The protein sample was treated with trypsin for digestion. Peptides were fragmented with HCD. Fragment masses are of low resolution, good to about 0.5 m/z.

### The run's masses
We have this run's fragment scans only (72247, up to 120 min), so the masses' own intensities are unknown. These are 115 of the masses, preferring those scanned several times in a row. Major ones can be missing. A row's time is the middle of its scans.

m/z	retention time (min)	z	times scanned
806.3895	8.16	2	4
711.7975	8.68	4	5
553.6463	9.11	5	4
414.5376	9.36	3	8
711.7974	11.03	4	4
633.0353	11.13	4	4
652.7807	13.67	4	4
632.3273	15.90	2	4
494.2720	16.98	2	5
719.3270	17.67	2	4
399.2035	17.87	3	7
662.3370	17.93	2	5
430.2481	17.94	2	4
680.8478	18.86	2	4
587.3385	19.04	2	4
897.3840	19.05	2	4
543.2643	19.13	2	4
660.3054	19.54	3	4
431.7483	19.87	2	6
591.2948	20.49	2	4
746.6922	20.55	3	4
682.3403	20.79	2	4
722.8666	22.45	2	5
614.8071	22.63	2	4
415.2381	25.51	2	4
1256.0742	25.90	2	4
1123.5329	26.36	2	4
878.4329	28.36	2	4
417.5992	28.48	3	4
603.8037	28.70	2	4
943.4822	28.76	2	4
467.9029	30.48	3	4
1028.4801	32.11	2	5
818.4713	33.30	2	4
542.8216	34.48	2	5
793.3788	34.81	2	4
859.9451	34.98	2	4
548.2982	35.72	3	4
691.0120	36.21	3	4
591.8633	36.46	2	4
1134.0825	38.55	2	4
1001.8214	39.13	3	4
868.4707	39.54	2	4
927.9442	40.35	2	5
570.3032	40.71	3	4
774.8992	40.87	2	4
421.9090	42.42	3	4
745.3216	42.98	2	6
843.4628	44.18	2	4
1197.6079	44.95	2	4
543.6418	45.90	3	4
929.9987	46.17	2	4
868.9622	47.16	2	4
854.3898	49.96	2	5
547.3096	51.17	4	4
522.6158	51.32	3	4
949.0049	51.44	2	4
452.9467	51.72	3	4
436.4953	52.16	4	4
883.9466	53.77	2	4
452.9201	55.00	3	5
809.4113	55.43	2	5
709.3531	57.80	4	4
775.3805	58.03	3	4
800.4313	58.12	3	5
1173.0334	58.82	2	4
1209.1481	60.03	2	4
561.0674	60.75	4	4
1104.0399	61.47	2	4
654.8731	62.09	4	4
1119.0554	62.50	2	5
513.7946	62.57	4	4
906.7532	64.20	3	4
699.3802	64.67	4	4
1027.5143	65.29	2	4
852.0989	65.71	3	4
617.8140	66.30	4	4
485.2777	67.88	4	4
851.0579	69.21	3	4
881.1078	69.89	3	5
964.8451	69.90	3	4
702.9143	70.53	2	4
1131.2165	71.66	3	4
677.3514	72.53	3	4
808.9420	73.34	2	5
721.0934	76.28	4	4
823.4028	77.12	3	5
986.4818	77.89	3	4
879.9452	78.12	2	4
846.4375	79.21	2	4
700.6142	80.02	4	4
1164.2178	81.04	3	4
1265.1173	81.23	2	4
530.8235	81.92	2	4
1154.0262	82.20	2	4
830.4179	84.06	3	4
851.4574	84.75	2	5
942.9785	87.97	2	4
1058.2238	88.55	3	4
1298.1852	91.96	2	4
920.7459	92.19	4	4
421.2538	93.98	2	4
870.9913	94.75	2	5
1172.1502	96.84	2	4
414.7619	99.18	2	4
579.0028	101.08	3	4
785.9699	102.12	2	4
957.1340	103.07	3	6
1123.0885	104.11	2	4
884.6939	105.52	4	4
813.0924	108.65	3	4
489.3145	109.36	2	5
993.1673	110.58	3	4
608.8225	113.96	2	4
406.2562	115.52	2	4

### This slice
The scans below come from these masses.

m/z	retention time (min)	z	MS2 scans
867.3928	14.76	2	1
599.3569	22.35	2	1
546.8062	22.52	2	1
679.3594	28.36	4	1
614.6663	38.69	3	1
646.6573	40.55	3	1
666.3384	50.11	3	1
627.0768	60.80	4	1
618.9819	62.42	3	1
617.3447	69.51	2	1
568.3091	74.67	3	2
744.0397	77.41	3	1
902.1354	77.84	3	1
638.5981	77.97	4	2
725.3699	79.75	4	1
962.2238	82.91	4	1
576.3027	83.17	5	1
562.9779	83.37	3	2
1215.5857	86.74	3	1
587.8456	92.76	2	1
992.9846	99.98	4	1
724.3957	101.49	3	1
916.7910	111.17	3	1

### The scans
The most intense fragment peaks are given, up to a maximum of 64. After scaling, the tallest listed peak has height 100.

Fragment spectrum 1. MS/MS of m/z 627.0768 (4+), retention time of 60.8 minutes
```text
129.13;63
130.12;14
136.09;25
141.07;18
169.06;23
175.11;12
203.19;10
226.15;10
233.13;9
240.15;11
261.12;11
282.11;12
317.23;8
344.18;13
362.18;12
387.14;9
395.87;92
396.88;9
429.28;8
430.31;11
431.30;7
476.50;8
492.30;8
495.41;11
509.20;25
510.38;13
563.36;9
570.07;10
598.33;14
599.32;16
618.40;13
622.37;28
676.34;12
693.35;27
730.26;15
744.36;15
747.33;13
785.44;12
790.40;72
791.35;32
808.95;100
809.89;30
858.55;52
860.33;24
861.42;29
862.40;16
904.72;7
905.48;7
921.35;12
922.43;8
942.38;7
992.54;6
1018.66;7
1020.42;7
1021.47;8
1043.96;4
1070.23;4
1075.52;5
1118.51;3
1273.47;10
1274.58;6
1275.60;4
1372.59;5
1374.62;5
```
Sequence: KNTPGTMMILRDEEVPALFTNK, 99%
Assignments:
m/z 261.12: y2+
m/z 362.18: y3+
m/z 509.20: y4+
m/z 622.37: y5+
m/z 693.35: y6+
m/z 790.40: y7+
m/z 395.87: y7++
m/z 1018.66: y9+
m/z 344.18: b3+
m/z 599.32: b6+
m/z 730.26: b7+
m/z 861.42: b8+
m/z 744.36: b13++
m/z 808.95: b14++
m/z 858.55: b15++
m/z 942.38: b17++
m/z 129.13: y1-H2O+
m/z 492.30: y4-NH3+
m/z 676.34: y6-NH3+
m/z 791.35: y7+ isotope
m/z 862.40: b8+ isotope

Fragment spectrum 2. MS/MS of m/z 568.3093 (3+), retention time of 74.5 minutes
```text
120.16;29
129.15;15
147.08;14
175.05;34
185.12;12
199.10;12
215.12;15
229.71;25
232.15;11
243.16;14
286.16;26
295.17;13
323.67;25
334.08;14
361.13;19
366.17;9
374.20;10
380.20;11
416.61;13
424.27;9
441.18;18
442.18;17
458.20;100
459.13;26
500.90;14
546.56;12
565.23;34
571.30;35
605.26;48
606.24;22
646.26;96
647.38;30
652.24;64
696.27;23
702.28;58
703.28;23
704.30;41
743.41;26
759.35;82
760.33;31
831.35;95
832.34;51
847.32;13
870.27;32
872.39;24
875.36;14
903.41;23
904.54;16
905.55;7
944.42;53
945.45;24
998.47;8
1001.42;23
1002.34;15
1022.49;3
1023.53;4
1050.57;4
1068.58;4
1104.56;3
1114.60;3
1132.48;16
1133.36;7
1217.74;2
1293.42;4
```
Sequence: RLATM(+15.99)GLIEMIPWR, 99%
Assignments:
m/z 175.05: y1+
m/z 361.13: y2+
m/z 458.20: y3+
m/z 229.71: y3++
m/z 571.30: y4+
m/z 702.28: y5+
m/z 831.35: y6+
m/z 944.42: y7+
m/z 295.17: b5++
m/z 646.26: b6+
m/z 323.67: b6++
m/z 759.35: b7+
m/z 380.20: b7++
m/z 872.39: b8+
m/z 1001.42: b9+
m/z 1132.48: b10+
m/z 441.18: y3-NH3+
m/z 424.27: b4-H2O+
m/z 129.15: a1+
m/z 1104.56: a10+
m/z 286.16: y4++ or b5-H2O++
m/z 459.13: y3+ isotope
m/z 647.38: b6+ isotope
m/z 703.28: y5+ isotope
m/z 760.33: b7+ isotope
m/z 832.34: y6+ isotope
m/z 945.45: y7+ isotope
m/z 1002.34: b9+ isotope
m/z 1133.36: b10+ isotope

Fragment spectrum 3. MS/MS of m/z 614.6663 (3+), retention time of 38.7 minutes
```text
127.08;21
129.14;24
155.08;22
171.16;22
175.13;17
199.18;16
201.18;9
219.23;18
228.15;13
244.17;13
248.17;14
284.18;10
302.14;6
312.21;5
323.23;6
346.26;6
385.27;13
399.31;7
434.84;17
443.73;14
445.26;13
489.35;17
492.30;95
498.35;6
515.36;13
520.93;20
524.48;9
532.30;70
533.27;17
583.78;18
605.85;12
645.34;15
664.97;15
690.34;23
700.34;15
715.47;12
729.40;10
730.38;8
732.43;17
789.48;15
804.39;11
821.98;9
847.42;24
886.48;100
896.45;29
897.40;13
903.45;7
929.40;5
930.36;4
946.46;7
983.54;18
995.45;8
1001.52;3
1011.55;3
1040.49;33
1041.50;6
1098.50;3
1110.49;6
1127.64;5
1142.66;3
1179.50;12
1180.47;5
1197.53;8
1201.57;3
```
Sequence: VFQTHSPVVDSISVK(+43.01)R, 90%
Assignments:
m/z 175.13: y1+
m/z 346.26: y2+
m/z 445.26: y3+
m/z 532.30: y4+
m/z 645.34: y5+
m/z 323.23: y5++
m/z 732.43: y6+
m/z 847.42: y7+
m/z 946.46: y8+
m/z 1142.66: y10+
m/z 700.34: b6+
m/z 399.31: b7++
m/z 896.45: b8+
m/z 995.45: b9+
m/z 498.35: b9++
m/z 1110.49: b10+
m/z 1197.53: b11+
m/z 715.47: y6-NH3+
m/z 929.40: y8-NH3+
m/z 789.48: y14-H2O++
m/z 489.35: b9-H2O++
m/z 690.34: b13-H2O++
m/z 219.23: a2+
m/z 533.27: y4+ isotope
m/z 897.40: b8+ isotope

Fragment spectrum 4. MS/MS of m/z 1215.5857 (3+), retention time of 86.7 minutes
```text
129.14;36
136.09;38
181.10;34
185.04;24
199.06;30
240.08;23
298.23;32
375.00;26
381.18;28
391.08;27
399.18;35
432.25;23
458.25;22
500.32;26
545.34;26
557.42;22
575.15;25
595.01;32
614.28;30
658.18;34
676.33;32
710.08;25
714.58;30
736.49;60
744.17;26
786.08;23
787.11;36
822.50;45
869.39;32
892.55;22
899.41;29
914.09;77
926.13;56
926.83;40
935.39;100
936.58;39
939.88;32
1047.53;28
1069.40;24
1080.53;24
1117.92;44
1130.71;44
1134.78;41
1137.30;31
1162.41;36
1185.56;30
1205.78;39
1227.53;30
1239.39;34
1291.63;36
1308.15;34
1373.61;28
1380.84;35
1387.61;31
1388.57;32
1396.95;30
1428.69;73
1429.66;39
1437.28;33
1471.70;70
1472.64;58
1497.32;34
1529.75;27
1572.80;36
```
Sequence: TTTTASMQINLNSSDPLPTVTPFSASNADSYNK(+43.01)K, 40%
Assignments:
m/z 432.25: y3+
m/z 298.23: y4++
m/z 399.18: y6++
m/z 1069.40: y9+
m/z 1227.53: y11+
m/z 614.28: y11++
m/z 1471.70: y13+
m/z 736.49: y13++
m/z 1572.80: y14+
m/z 787.11: y14++
m/z 1185.56: y22++
m/z 822.50: b8+
m/z 1162.41: b11+
m/z 129.14: y1-H2O+
m/z 185.04: b2-H2O+
m/z 458.25: b5-H2O+
m/z 545.34: b6-H2O+
m/z 676.33: b7-H2O+
m/z 935.39: b9+ or y17++
m/z 136.09: imm Y
m/z 1472.64: y13+ isotope

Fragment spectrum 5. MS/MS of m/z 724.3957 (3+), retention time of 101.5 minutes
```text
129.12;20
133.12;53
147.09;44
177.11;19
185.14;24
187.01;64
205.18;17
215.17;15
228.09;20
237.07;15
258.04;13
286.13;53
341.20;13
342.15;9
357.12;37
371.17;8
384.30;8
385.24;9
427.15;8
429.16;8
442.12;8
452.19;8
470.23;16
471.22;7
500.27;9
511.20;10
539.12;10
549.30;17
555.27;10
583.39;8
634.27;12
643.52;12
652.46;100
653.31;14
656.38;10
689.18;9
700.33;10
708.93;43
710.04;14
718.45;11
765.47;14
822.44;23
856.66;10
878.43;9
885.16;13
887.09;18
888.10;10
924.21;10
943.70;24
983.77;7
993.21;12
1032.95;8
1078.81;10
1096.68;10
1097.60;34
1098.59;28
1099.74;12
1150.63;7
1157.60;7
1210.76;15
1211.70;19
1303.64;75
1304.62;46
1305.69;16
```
Sequence: GEVLENLIPEAFAVVREASK, 99%
Assignments:
m/z 147.09: y1+
m/z 689.18: y6+
m/z 1303.64: y12+
m/z 652.46: y12++
m/z 708.93: y13++
m/z 765.47: y14++
m/z 822.44: y15++
m/z 887.09: y16++
m/z 943.70: y17++
m/z 993.21: y18++
m/z 187.01: b2+
m/z 286.13: b3+
m/z 583.39: b11++
m/z 129.12: y1-H2O+
m/z 643.52: y12-H2O++
m/z 258.04: a3+
m/z 371.17: a4+
m/z 500.27: a5+
m/z 718.45: parent-H2O+++
m/z 1304.62: y12+ isotope

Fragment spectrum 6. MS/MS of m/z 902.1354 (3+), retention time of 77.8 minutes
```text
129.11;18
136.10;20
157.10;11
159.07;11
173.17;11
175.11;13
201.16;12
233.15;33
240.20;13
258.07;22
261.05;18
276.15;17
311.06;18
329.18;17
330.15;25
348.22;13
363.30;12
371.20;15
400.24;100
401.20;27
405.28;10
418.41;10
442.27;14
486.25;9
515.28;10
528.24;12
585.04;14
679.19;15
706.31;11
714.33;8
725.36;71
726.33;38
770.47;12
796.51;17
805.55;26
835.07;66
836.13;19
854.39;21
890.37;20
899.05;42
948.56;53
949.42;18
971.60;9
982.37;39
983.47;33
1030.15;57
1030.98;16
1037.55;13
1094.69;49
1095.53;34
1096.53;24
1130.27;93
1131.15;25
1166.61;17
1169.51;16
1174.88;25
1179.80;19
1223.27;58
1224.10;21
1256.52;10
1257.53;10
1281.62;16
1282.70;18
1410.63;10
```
Sequence: EAGVEEQGRVLIEQAIEQPLDPQR, 99%
Assignments:
m/z 175.11: y1+
m/z 400.24: y3+
m/z 515.28: y4+
m/z 725.36: y6+
m/z 363.30: y6++
m/z 982.37: y8+
m/z 1166.61: y10+
m/z 1174.88: y20++
m/z 258.07: b3+
m/z 486.25: b5+
m/z 528.24: b10++
m/z 585.04: b11++
m/z 1281.62: b12+
m/z 1410.63: b13+
m/z 706.31: b13++
m/z 805.55: b15++
m/z 157.10: y1-H2O+
m/z 796.51: b15-H2O++
m/z 1030.15: b19-H2O++
m/z 329.18: a4+
m/z 401.20: y3+ isotope
m/z 726.33: y6+ isotope

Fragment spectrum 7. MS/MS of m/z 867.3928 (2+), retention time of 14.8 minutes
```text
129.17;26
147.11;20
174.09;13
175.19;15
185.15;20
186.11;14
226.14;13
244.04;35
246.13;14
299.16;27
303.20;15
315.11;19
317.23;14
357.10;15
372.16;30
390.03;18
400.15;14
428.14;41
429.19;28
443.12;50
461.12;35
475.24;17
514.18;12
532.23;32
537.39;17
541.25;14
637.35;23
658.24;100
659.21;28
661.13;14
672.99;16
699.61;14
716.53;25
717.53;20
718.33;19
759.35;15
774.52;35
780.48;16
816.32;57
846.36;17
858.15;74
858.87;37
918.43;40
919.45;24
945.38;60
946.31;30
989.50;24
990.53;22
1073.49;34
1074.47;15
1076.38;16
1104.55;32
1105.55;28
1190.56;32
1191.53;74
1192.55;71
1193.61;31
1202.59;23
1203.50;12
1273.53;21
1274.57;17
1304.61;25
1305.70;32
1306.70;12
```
Sequence: (+42.01)-MESAAEKEGTPGGGSQR, 99%
Assignments:
m/z 175.19: y1+
m/z 658.24: y7+
m/z 759.35: y8+
m/z 816.32: y9+
m/z 945.38: y10+
m/z 1073.49: y11+
m/z 537.39: y11++
m/z 1202.59: y12+
m/z 1273.53: y13+
m/z 637.35: y13++
m/z 174.09: b1+
m/z 461.12: b4+
m/z 532.23: b5+
m/z 661.13: b6+
m/z 918.43: b8+
m/z 1076.38: b10+
m/z 780.48: b16++
m/z 443.12: b4-H2O+
m/z 514.18: b5-H2O+
m/z 303.20: y2+ or b2+
m/z 372.16: b3-H2O+ or y3-H2O+
m/z 390.03: b3+ or y3+
m/z 672.99: y14++ or b14++
m/z 716.53: y15++ or b15++
m/z 858.15: parent-H2O++
m/z 659.21: y7+ isotope
m/z 919.45: b8+ isotope
m/z 946.31: y10+ isotope
m/z 1074.47: y11+ isotope
m/z 1203.50: y12+ isotope
m/z 1274.57: y13+ isotope

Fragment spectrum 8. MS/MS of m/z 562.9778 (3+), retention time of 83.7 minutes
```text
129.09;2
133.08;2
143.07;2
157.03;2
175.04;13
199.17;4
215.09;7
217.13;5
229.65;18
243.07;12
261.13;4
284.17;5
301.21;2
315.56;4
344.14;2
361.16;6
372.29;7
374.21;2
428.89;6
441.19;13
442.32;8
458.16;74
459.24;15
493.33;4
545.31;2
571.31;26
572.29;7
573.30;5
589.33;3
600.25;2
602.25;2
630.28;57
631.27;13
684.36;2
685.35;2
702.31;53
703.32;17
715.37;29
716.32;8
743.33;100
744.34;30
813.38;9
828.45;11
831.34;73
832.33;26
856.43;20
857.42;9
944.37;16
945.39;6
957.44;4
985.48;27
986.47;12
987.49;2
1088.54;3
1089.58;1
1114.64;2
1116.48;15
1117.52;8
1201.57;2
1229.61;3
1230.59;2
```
Compared with scan 2, this peptide measures about 15.99 Da lighter. Shared peaks include that scan's y1+, y2+, y3+, y3++, y4+, y5+, y6+ and y7+. Shifted by that mass, divided by the ion's charge: that scan's b6+ to 630.28, b6++ to 315.56, b7+ to 743.33, b7++ to 372.29, b8+ to 856.43.
Sequence: RLATMGLIEMIPWR, 99%
Assignments:
m/z 175.04: y1+
m/z 361.16: y2+
m/z 458.16: y3+
m/z 229.65: y3++
m/z 571.31: y4+
m/z 702.31: y5+
m/z 831.34: y6+
m/z 944.37: y7+
m/z 630.28: b6+
m/z 315.56: b6++
m/z 743.33: b7+
m/z 372.29: b7++
m/z 856.43: b8+
m/z 428.89: b8++
m/z 985.48: b9+
m/z 493.33: b9++
m/z 1116.48: b10+
m/z 1229.61: b11+
m/z 157.03: y1-H2O+
m/z 344.14: y2-NH3+
m/z 441.19: y3-NH3+
m/z 813.38: y6-H2O+
m/z 129.09: a1+
m/z 545.31: a5+
m/z 602.25: a6+
m/z 715.37: a7+
m/z 828.45: a8+
m/z 459.24: y3+ isotope
m/z 572.29: y4+ isotope
m/z 631.27: b6+ isotope
m/z 703.32: y5+ isotope
m/z 744.34: b7+ isotope
m/z 832.33: y6+ isotope
m/z 857.42: b8+ isotope
m/z 945.39: y7+ isotope
m/z 986.47: b9+ isotope
m/z 1117.52: b10+ isotope
m/z 1230.59: b11+ isotope

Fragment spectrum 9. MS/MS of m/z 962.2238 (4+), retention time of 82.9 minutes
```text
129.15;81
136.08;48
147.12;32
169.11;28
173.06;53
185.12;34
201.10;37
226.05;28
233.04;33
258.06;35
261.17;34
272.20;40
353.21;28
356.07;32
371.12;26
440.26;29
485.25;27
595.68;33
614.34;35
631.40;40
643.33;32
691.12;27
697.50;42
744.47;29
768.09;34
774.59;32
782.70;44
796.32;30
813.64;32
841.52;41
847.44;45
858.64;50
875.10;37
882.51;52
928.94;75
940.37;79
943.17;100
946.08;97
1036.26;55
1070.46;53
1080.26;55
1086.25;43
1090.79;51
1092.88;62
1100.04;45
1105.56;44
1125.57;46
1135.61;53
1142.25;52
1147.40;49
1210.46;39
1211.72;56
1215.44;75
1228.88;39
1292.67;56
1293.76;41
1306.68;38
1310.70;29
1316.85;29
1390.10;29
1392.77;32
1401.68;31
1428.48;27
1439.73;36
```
Sequence: not identified

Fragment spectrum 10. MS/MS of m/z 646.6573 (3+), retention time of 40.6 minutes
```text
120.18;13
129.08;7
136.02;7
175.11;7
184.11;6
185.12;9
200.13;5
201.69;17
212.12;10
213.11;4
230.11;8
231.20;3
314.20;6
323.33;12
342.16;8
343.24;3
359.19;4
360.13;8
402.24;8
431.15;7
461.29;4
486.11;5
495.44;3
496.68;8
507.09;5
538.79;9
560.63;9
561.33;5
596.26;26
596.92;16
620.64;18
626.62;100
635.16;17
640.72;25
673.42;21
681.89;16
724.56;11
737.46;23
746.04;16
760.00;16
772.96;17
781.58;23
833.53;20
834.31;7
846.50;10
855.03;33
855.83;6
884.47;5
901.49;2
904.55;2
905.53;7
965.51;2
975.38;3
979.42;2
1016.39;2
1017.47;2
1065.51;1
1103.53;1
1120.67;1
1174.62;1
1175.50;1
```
Sequence: QTFAQK(+43.01)AQAFEQDRAR, 90%
Assignments:
m/z 175.11: y1+
m/z 402.24: y3+
m/z 201.69: y3++
m/z 323.33: y5++
m/z 461.29: y7++
m/z 496.68: y8++
m/z 1120.67: y9+
m/z 560.63: y9++
m/z 596.26: y10++
m/z 681.89: y11++
m/z 746.04: y12++
m/z 781.58: y13++
m/z 855.03: y14++
m/z 905.53: y15++
m/z 230.11: b2+
m/z 1017.47: b9+
m/z 904.55: y7-NH3+
m/z 975.38: y8-NH3+
m/z 212.12: b2-H2O+
m/z 359.19: b3-H2O+
m/z 360.13: b3-NH3+
m/z 431.15: b4-NH3+
m/z 760.00: b13-H2O++
m/z 640.72: parent-H2O+++
m/z 120.18: imm F

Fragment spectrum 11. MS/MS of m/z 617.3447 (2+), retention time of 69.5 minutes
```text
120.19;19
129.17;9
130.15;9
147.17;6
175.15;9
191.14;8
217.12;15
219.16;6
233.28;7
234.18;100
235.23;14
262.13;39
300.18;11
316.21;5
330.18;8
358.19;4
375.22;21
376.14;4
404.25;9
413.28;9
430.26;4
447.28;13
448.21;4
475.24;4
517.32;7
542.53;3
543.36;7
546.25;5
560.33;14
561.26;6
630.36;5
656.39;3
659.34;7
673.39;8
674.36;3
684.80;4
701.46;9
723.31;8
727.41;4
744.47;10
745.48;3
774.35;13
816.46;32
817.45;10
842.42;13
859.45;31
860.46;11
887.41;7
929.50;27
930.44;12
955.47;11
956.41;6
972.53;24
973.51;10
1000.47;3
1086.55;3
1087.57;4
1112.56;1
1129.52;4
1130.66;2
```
Sequence: unidentified

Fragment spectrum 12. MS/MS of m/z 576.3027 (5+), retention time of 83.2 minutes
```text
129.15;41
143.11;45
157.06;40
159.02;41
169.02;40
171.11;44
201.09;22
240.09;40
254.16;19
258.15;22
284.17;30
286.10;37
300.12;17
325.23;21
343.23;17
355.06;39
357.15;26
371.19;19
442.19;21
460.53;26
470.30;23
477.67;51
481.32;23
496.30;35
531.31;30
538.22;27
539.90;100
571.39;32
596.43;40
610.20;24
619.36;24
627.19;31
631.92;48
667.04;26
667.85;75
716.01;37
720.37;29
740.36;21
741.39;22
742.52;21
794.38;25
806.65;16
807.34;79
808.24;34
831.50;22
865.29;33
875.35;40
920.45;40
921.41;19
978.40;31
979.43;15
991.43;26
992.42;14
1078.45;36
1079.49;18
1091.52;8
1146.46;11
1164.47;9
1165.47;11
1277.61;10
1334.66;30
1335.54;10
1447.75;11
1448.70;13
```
Sequence: unidentified

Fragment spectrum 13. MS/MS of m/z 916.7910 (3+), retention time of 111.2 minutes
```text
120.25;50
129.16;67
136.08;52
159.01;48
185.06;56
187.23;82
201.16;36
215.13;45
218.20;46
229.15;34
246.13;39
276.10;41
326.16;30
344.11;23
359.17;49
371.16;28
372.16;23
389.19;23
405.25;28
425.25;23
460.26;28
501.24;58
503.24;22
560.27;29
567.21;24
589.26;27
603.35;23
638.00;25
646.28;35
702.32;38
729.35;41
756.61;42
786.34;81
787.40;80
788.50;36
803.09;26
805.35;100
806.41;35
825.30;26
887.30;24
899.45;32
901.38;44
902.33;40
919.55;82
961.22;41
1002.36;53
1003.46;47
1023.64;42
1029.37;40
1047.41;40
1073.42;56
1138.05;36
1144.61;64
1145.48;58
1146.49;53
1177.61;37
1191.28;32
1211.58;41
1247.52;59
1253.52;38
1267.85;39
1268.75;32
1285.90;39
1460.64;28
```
Sequence: LAFQEITIEELNVTVTAHEMEMAK via the M+1 peak, 90%
Assignments:
m/z 218.20: y2+
m/z 1047.41: y9+
m/z 1247.52: y11+
m/z 1460.64: y13+
m/z 1023.64: y18++
m/z 1144.61: y20++
m/z 185.06: b2+
m/z 460.26: b4+
m/z 589.26: b5+
m/z 702.32: b6+
m/z 803.09: b7+
m/z 901.38: b16++
m/z 129.16: y1-H2O+
m/z 120.25: imm F

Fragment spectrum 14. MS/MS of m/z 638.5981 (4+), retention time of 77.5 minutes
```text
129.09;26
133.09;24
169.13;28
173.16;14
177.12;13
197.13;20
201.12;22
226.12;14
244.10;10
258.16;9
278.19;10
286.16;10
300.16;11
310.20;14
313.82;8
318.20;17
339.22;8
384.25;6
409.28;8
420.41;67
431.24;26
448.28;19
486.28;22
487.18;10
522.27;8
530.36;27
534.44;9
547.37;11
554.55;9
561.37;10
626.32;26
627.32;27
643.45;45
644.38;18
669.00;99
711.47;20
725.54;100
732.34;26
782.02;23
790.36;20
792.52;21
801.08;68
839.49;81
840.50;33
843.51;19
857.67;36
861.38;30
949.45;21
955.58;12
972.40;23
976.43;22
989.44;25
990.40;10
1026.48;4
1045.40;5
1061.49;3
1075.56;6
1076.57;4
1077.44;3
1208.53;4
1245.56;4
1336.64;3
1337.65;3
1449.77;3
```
Sequence: KYTNRGLQFLDLIQEGNIGLMK, 99%
Assignments:
m/z 278.19: y2+
m/z 448.28: y4+
m/z 561.37: y5+
m/z 732.34: y7+
m/z 861.38: y8+
m/z 989.44: y9+
m/z 197.13: b3++
m/z 1336.64: b11+
m/z 669.00: b11++
m/z 1449.77: b12+
m/z 725.54: b12++
m/z 782.02: b13++
m/z 626.32: b16+++
m/z 129.09: y1-H2O+
m/z 843.51: y8-H2O+
m/z 972.40: y9-NH3+
m/z 431.24: y8++ or y4-NH3+
m/z 990.40: y9+ isotope
m/z 1337.65: b11+ isotope

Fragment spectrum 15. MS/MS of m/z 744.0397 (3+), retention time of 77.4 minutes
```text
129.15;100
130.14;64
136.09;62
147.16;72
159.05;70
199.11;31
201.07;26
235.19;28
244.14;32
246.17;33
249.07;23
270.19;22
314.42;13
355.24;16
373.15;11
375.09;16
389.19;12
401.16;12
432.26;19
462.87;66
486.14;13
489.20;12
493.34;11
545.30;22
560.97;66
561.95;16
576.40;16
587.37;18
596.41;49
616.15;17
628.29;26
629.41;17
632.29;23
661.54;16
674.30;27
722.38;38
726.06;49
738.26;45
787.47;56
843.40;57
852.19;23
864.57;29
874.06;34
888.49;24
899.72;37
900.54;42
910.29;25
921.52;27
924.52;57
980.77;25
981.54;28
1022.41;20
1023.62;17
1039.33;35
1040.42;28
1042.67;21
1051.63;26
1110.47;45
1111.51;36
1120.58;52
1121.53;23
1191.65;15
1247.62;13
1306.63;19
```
Sequence: KDMQEMFEAPVHLELWVK, 99%
Assignments:
m/z 147.16: y1+
m/z 246.17: y2+
m/z 432.26: y3+
m/z 545.30: y4+
m/z 674.30: y5+
m/z 787.47: y6+
m/z 924.52: y7+
m/z 462.87: y7++
m/z 1023.62: y8+
m/z 1120.58: y9+
m/z 560.97: y9++
m/z 1191.65: y10+
m/z 596.41: y10++
m/z 864.57: y14++
m/z 1051.63: y17++
m/z 244.14: b2+
m/z 375.09: b3+
m/z 632.29: b5+
m/z 910.29: b7+
m/z 1039.33: b8+
m/z 1110.47: b9+
m/z 1306.63: b11+
m/z 722.38: b12++
m/z 843.40: b14++
m/z 899.72: b15++
m/z 129.15: y1-H2O+
m/z 587.37: y10-H2O++
m/z 486.14: b4-NH3+
m/z 1022.41: b8-NH3+
m/z 1042.67: b17++ or y17-H2O++
m/z 738.26: parent-H2O+++
m/z 159.05: imm W
m/z 1040.42: b8+ isotope
m/z 1111.51: b9+ isotope
m/z 1121.53: y9+ isotope

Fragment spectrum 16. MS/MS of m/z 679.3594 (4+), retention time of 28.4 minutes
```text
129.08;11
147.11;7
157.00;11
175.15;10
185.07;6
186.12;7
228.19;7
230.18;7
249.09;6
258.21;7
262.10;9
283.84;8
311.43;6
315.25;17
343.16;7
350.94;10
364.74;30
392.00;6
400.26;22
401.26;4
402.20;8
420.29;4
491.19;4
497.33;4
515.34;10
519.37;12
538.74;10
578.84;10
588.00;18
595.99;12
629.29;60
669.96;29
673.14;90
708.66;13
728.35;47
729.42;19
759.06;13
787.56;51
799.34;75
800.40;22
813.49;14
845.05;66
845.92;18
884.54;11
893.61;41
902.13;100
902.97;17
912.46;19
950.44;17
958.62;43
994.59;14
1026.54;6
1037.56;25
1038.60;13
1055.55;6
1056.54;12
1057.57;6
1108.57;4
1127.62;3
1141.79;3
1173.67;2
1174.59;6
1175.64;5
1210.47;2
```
Sequence: RNMINVALNN(+0.98)GTLQHPVKGVHTGSR, 85%
Assignments:
m/z 175.15: y1+
m/z 262.10: y2+
m/z 420.29: y4+
m/z 1037.56: y10+
m/z 1174.59: y11+
m/z 588.00: y11++
m/z 708.66: y13++
m/z 759.06: y14++
m/z 787.56: y15++
m/z 845.05: y16++
m/z 902.13: y17++
m/z 958.62: y18++
m/z 402.20: b3+
m/z 515.34: b4+
m/z 258.21: b4++
m/z 629.29: b5+
m/z 315.25: b5++
m/z 728.35: b6+
m/z 364.74: b6++
m/z 799.34: b7+
m/z 400.26: b7++
m/z 912.46: b8+
m/z 1026.54: b9+
m/z 157.00: y1-H2O+
m/z 497.33: b4-H2O+
m/z 129.08: a1+
m/z 519.37: y10++ or y15-H2O+++
m/z 729.42: b6+ isotope
m/z 800.40: b7+ isotope
m/z 1038.60: y10+ isotope
m/z 1175.64: y11+ isotope

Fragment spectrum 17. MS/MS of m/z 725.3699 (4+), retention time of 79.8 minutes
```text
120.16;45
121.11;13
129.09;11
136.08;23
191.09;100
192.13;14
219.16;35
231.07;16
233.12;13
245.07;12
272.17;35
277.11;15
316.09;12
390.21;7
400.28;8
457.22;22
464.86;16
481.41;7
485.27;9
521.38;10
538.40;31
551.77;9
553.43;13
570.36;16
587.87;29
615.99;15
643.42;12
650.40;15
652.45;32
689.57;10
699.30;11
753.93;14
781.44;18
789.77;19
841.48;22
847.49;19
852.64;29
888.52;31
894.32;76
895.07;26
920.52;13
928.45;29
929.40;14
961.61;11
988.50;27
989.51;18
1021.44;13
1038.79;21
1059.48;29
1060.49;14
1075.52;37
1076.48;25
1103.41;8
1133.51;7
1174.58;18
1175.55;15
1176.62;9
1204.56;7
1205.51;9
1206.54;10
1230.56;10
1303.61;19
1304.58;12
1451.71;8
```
Sequence: AFGTGIRN(+0.98)GLAFNQFEVFNDELGKPR, 90%
Assignments:
m/z 272.17: y2+
m/z 400.28: y3+
m/z 457.22: y4+
m/z 570.36: y5+
m/z 699.30: y6+
m/z 928.45: y8+
m/z 464.86: y8++
m/z 1075.52: y9+
m/z 538.40: y9++
m/z 1174.58: y10+
m/z 587.87: y10++
m/z 1303.61: y11+
m/z 920.52: y15++
m/z 841.48: y22+++
m/z 894.32: y24+++
m/z 219.16: b2+
m/z 988.50: b10+
m/z 1059.48: b11+
m/z 1206.54: b12+
m/z 191.09: a2+
m/z 652.45: y11++ or b13-NH3++
m/z 120.16: imm F
m/z 929.40: y8+ isotope
m/z 989.51: b10+ isotope
m/z 1060.49: b11+ isotope
m/z 1076.48: y9+ isotope
m/z 1175.55: y10+ isotope
m/z 1304.58: y11+ isotope

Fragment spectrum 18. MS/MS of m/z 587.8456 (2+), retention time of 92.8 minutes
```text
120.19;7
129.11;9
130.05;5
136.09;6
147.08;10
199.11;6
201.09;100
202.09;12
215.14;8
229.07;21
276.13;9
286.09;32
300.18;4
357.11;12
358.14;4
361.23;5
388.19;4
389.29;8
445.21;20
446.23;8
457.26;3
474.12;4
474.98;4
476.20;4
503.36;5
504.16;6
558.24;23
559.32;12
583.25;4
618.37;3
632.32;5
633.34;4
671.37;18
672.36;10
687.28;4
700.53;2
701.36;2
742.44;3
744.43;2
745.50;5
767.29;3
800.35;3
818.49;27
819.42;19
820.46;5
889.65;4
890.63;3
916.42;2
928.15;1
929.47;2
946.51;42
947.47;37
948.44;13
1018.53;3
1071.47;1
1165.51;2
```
Sequence: DIGAFILGQIK, 99%
Assignments:
m/z 147.08: y1+
m/z 388.19: y3+
m/z 445.21: y4+
m/z 558.24: y5+
m/z 671.37: y6+
m/z 818.49: y7+
m/z 946.51: y9+
m/z 229.07: b2+
m/z 286.09: b3+
m/z 357.11: b4+
m/z 504.16: b5+
m/z 129.11: y1-H2O+
m/z 929.47: y9-NH3+
m/z 201.09: a2+
m/z 476.20: a5+
m/z 446.23: y4+ isotope

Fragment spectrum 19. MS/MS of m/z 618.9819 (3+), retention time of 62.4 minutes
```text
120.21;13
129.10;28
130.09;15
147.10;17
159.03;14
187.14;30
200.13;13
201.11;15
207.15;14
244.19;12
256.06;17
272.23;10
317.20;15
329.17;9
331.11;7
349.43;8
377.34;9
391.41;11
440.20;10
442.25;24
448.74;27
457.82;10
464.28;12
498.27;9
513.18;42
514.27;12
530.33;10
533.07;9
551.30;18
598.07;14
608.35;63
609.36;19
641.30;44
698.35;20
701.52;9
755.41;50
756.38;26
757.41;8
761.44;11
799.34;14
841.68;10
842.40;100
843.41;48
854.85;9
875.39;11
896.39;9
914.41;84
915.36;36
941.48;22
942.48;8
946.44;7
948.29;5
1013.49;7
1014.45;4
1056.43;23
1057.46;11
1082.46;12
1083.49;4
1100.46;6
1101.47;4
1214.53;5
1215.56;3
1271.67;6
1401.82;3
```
Sequence: N(+0.98)RGLAQGTDVSFGSFGLK, 98%
Assignments:
m/z 147.10: y1+
m/z 317.20: y3+
m/z 159.03: y3++
m/z 464.28: y4+
m/z 551.30: y5+
m/z 608.35: y6+
m/z 755.41: y7+
m/z 842.40: y8+
m/z 941.48: y9+
m/z 1056.43: y10+
m/z 1214.53: y12+
m/z 272.23: b2+
m/z 329.17: b3+
m/z 442.25: b4+
m/z 513.18: b5+
m/z 641.30: b6+
m/z 698.35: b7+
m/z 799.34: b8+
m/z 914.41: b9+
m/z 457.82: b9++
m/z 1013.49: b10+
m/z 1100.46: b11+
m/z 854.85: b17++
m/z 129.10: y1-H2O+
m/z 896.39: b9-H2O+
m/z 448.74: b9-H2O++
m/z 498.27: b10-H2O++
m/z 1082.46: b11-H2O+
m/z 244.19: a2+
m/z 120.21: imm F
m/z 514.27: b5+ isotope
m/z 609.36: y6+ isotope
m/z 756.38: y7+ isotope
m/z 843.41: y8+ isotope
m/z 915.36: b9+ isotope
m/z 942.48: y9+ isotope
m/z 1014.45: b10+ isotope
m/z 1057.46: y10+ isotope
m/z 1101.47: b11+ isotope
m/z 1215.56: y12+ isotope

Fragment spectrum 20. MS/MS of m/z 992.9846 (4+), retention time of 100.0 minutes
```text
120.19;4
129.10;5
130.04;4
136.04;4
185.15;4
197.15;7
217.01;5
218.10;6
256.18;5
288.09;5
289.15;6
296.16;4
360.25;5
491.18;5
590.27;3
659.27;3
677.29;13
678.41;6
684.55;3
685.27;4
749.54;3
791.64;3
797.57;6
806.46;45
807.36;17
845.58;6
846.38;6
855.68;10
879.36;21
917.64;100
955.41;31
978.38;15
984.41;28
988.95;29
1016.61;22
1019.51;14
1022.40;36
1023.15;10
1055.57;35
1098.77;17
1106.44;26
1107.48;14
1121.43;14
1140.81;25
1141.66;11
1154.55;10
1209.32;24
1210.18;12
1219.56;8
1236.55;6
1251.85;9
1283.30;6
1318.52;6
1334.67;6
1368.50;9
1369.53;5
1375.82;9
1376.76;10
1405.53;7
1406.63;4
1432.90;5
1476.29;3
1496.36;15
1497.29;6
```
Sequence: SEALAYREADFDILEWRVDHFADLSNVESVMAAAK, 99%
Assignments:
m/z 218.10: y2+
m/z 289.15: y3+
m/z 360.25: y4+
m/z 491.18: y5+
m/z 590.27: y6+
m/z 677.29: y7+
m/z 1019.51: y10+
m/z 1219.56: y12+
m/z 1334.67: y13+
m/z 1405.53: y14+
m/z 845.58: y16++
m/z 217.01: b2+
m/z 288.09: b3+
m/z 1368.50: b12+
m/z 1140.81: b19++
m/z 1209.32: b20++
m/z 855.68: b21+++
m/z 879.36: b22+++
m/z 1375.82: b23++
m/z 917.64: b23+++
m/z 984.41: b25+++
m/z 1022.40: b26+++
m/z 1055.57: b27+++
m/z 129.10: y1-H2O+
m/z 659.27: y7-H2O+
m/z 806.46: y8+ or b20+++
m/z 1106.44: b10+ or y11+
m/z 136.04: imm Y
m/z 678.41: y7+ isotope
m/z 1369.53: b12+ isotope
m/z 1406.63: y14+ isotope

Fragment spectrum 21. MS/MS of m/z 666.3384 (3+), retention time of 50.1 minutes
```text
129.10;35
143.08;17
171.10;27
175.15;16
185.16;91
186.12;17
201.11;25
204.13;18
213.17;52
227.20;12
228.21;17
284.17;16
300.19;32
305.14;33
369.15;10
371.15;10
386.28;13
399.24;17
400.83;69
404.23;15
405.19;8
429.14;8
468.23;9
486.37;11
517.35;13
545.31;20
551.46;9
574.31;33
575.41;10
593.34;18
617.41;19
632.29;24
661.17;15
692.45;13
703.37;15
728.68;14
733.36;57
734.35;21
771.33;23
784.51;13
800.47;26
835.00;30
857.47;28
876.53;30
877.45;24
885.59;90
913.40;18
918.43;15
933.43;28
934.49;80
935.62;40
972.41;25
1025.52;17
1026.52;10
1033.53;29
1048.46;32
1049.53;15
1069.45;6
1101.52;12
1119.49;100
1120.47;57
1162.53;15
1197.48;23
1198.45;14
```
Sequence: AGVTFRYTEN(+0.98)GPEGLVTGK, 98%
Assignments:
m/z 204.13: y2+
m/z 305.14: y3+
m/z 404.23: y4+
m/z 517.35: y5+
m/z 574.31: y6+
m/z 703.37: y7+
m/z 800.47: y8+
m/z 400.83: y8++
m/z 857.47: y9+
m/z 429.14: y9++
m/z 972.41: y10+
m/z 1101.52: y11+
m/z 551.46: y11++
m/z 835.00: y15++
m/z 885.59: y16++
m/z 228.21: b3+
m/z 632.29: b6+
m/z 1025.52: b9+
m/z 1197.48: b11+
m/z 876.53: y16-H2O++
m/z 129.10: b2+ or y1-H2O+
m/z 575.41: y6+ isotope
m/z 1026.52: b9+ isotope
m/z 1198.45: b11+ isotope

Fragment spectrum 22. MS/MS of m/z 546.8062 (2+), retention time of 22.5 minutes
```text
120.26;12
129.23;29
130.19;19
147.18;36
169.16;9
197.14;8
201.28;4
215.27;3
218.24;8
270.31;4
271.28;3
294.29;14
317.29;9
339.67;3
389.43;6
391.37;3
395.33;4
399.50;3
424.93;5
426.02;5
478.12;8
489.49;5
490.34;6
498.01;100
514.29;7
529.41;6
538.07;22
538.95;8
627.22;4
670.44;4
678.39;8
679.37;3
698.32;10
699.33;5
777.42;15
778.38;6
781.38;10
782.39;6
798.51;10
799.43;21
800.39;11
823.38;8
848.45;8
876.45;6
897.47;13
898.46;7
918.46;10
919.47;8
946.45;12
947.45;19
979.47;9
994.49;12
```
Sequence: LERDLATFK, 99%
Assignments:
m/z 147.18: y1+
m/z 294.29: y2+
m/z 395.33: y3+
m/z 979.47: y8+
m/z 490.34: y8++
m/z 514.29: b4+
m/z 627.22: b5+
m/z 698.32: b6+
m/z 799.43: b7+
m/z 946.45: b8+
m/z 781.38: b7-H2O+
m/z 215.27: a2+
m/z 670.44: a6+
m/z 918.46: a8+
m/z 538.07: parent-H2O++
m/z 699.33: b6+ isotope
m/z 800.39: b7+ isotope

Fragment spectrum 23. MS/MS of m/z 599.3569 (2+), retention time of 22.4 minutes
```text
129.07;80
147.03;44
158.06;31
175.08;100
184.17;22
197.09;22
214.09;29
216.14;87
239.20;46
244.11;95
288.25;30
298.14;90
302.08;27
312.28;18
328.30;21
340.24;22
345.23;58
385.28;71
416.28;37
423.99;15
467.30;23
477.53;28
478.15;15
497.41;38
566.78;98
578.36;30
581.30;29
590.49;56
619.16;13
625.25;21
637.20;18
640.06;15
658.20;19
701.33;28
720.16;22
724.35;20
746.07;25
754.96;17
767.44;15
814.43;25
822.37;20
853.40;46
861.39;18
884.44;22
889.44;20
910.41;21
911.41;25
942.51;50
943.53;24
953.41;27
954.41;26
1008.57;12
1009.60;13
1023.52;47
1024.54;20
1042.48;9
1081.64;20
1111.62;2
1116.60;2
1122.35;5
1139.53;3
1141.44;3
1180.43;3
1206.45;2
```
Sequence: VRQIQVEGLR, 99%
Assignments:
m/z 175.08: y1+
m/z 288.25: y2+
m/z 345.23: y3+
m/z 701.33: y6+
m/z 814.43: y7+
m/z 942.51: y8+
m/z 497.41: b4+
m/z 625.25: b5+
m/z 724.35: b6+
m/z 853.40: b7+
m/z 910.41: b8+
m/z 1023.52: b9+
m/z 158.06: y1-NH3+
m/z 239.20: b2-NH3+
m/z 590.49: parent-H2O++
m/z 943.53: y8+ isotope
m/z 1024.54: b9+ isotope

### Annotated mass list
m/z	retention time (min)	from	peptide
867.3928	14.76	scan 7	(+42.01)-MESAAEKEGTPGGGSQR
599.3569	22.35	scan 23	VRQIQVEGLR
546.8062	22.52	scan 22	LERDLATFK
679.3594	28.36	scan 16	RNMINVALNN(+0.98)GTLQHPVKGVHTGSR
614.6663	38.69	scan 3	VFQTHSPVVDSISVK(+43.01)R
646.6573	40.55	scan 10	QTFAQK(+43.01)AQAFEQDRAR
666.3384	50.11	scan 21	AGVTFRYTEN(+0.98)GPEGLVTGK
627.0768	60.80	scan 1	KNTPGTMMILRDEEVPALFTNK
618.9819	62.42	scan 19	N(+0.98)RGLAQGTDVSFGSFGLK
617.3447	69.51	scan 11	unknown
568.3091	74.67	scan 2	RLATM(+15.99)GLIEMIPWR
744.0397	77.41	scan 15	KDMQEMFEAPVHLELWVK
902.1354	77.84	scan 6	EAGVEEQGRVLIEQAIEQPLDPQR
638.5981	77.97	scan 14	KYTNRGLQFLDLIQEGNIGLMK
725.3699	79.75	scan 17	AFGTGIRN(+0.98)GLAFNQFEVFNDELGKPR
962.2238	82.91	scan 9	unknown
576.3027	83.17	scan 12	unknown
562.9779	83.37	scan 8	RLATMGLIEMIPWR
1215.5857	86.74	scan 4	TTTTASMQINLNSSDPLPTVTPFSASNADSYNK(+43.01)K (only a guess)
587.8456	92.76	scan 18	DIGAFILGQIK
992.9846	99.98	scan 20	SEALAYREADFDILEWRVDHFADLSNVESVMAAAK
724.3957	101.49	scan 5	GEVLENLIPEAFAVVREASK
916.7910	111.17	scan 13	LAFQEITIEELNVTVTAHEMEMAK via the M+1 peak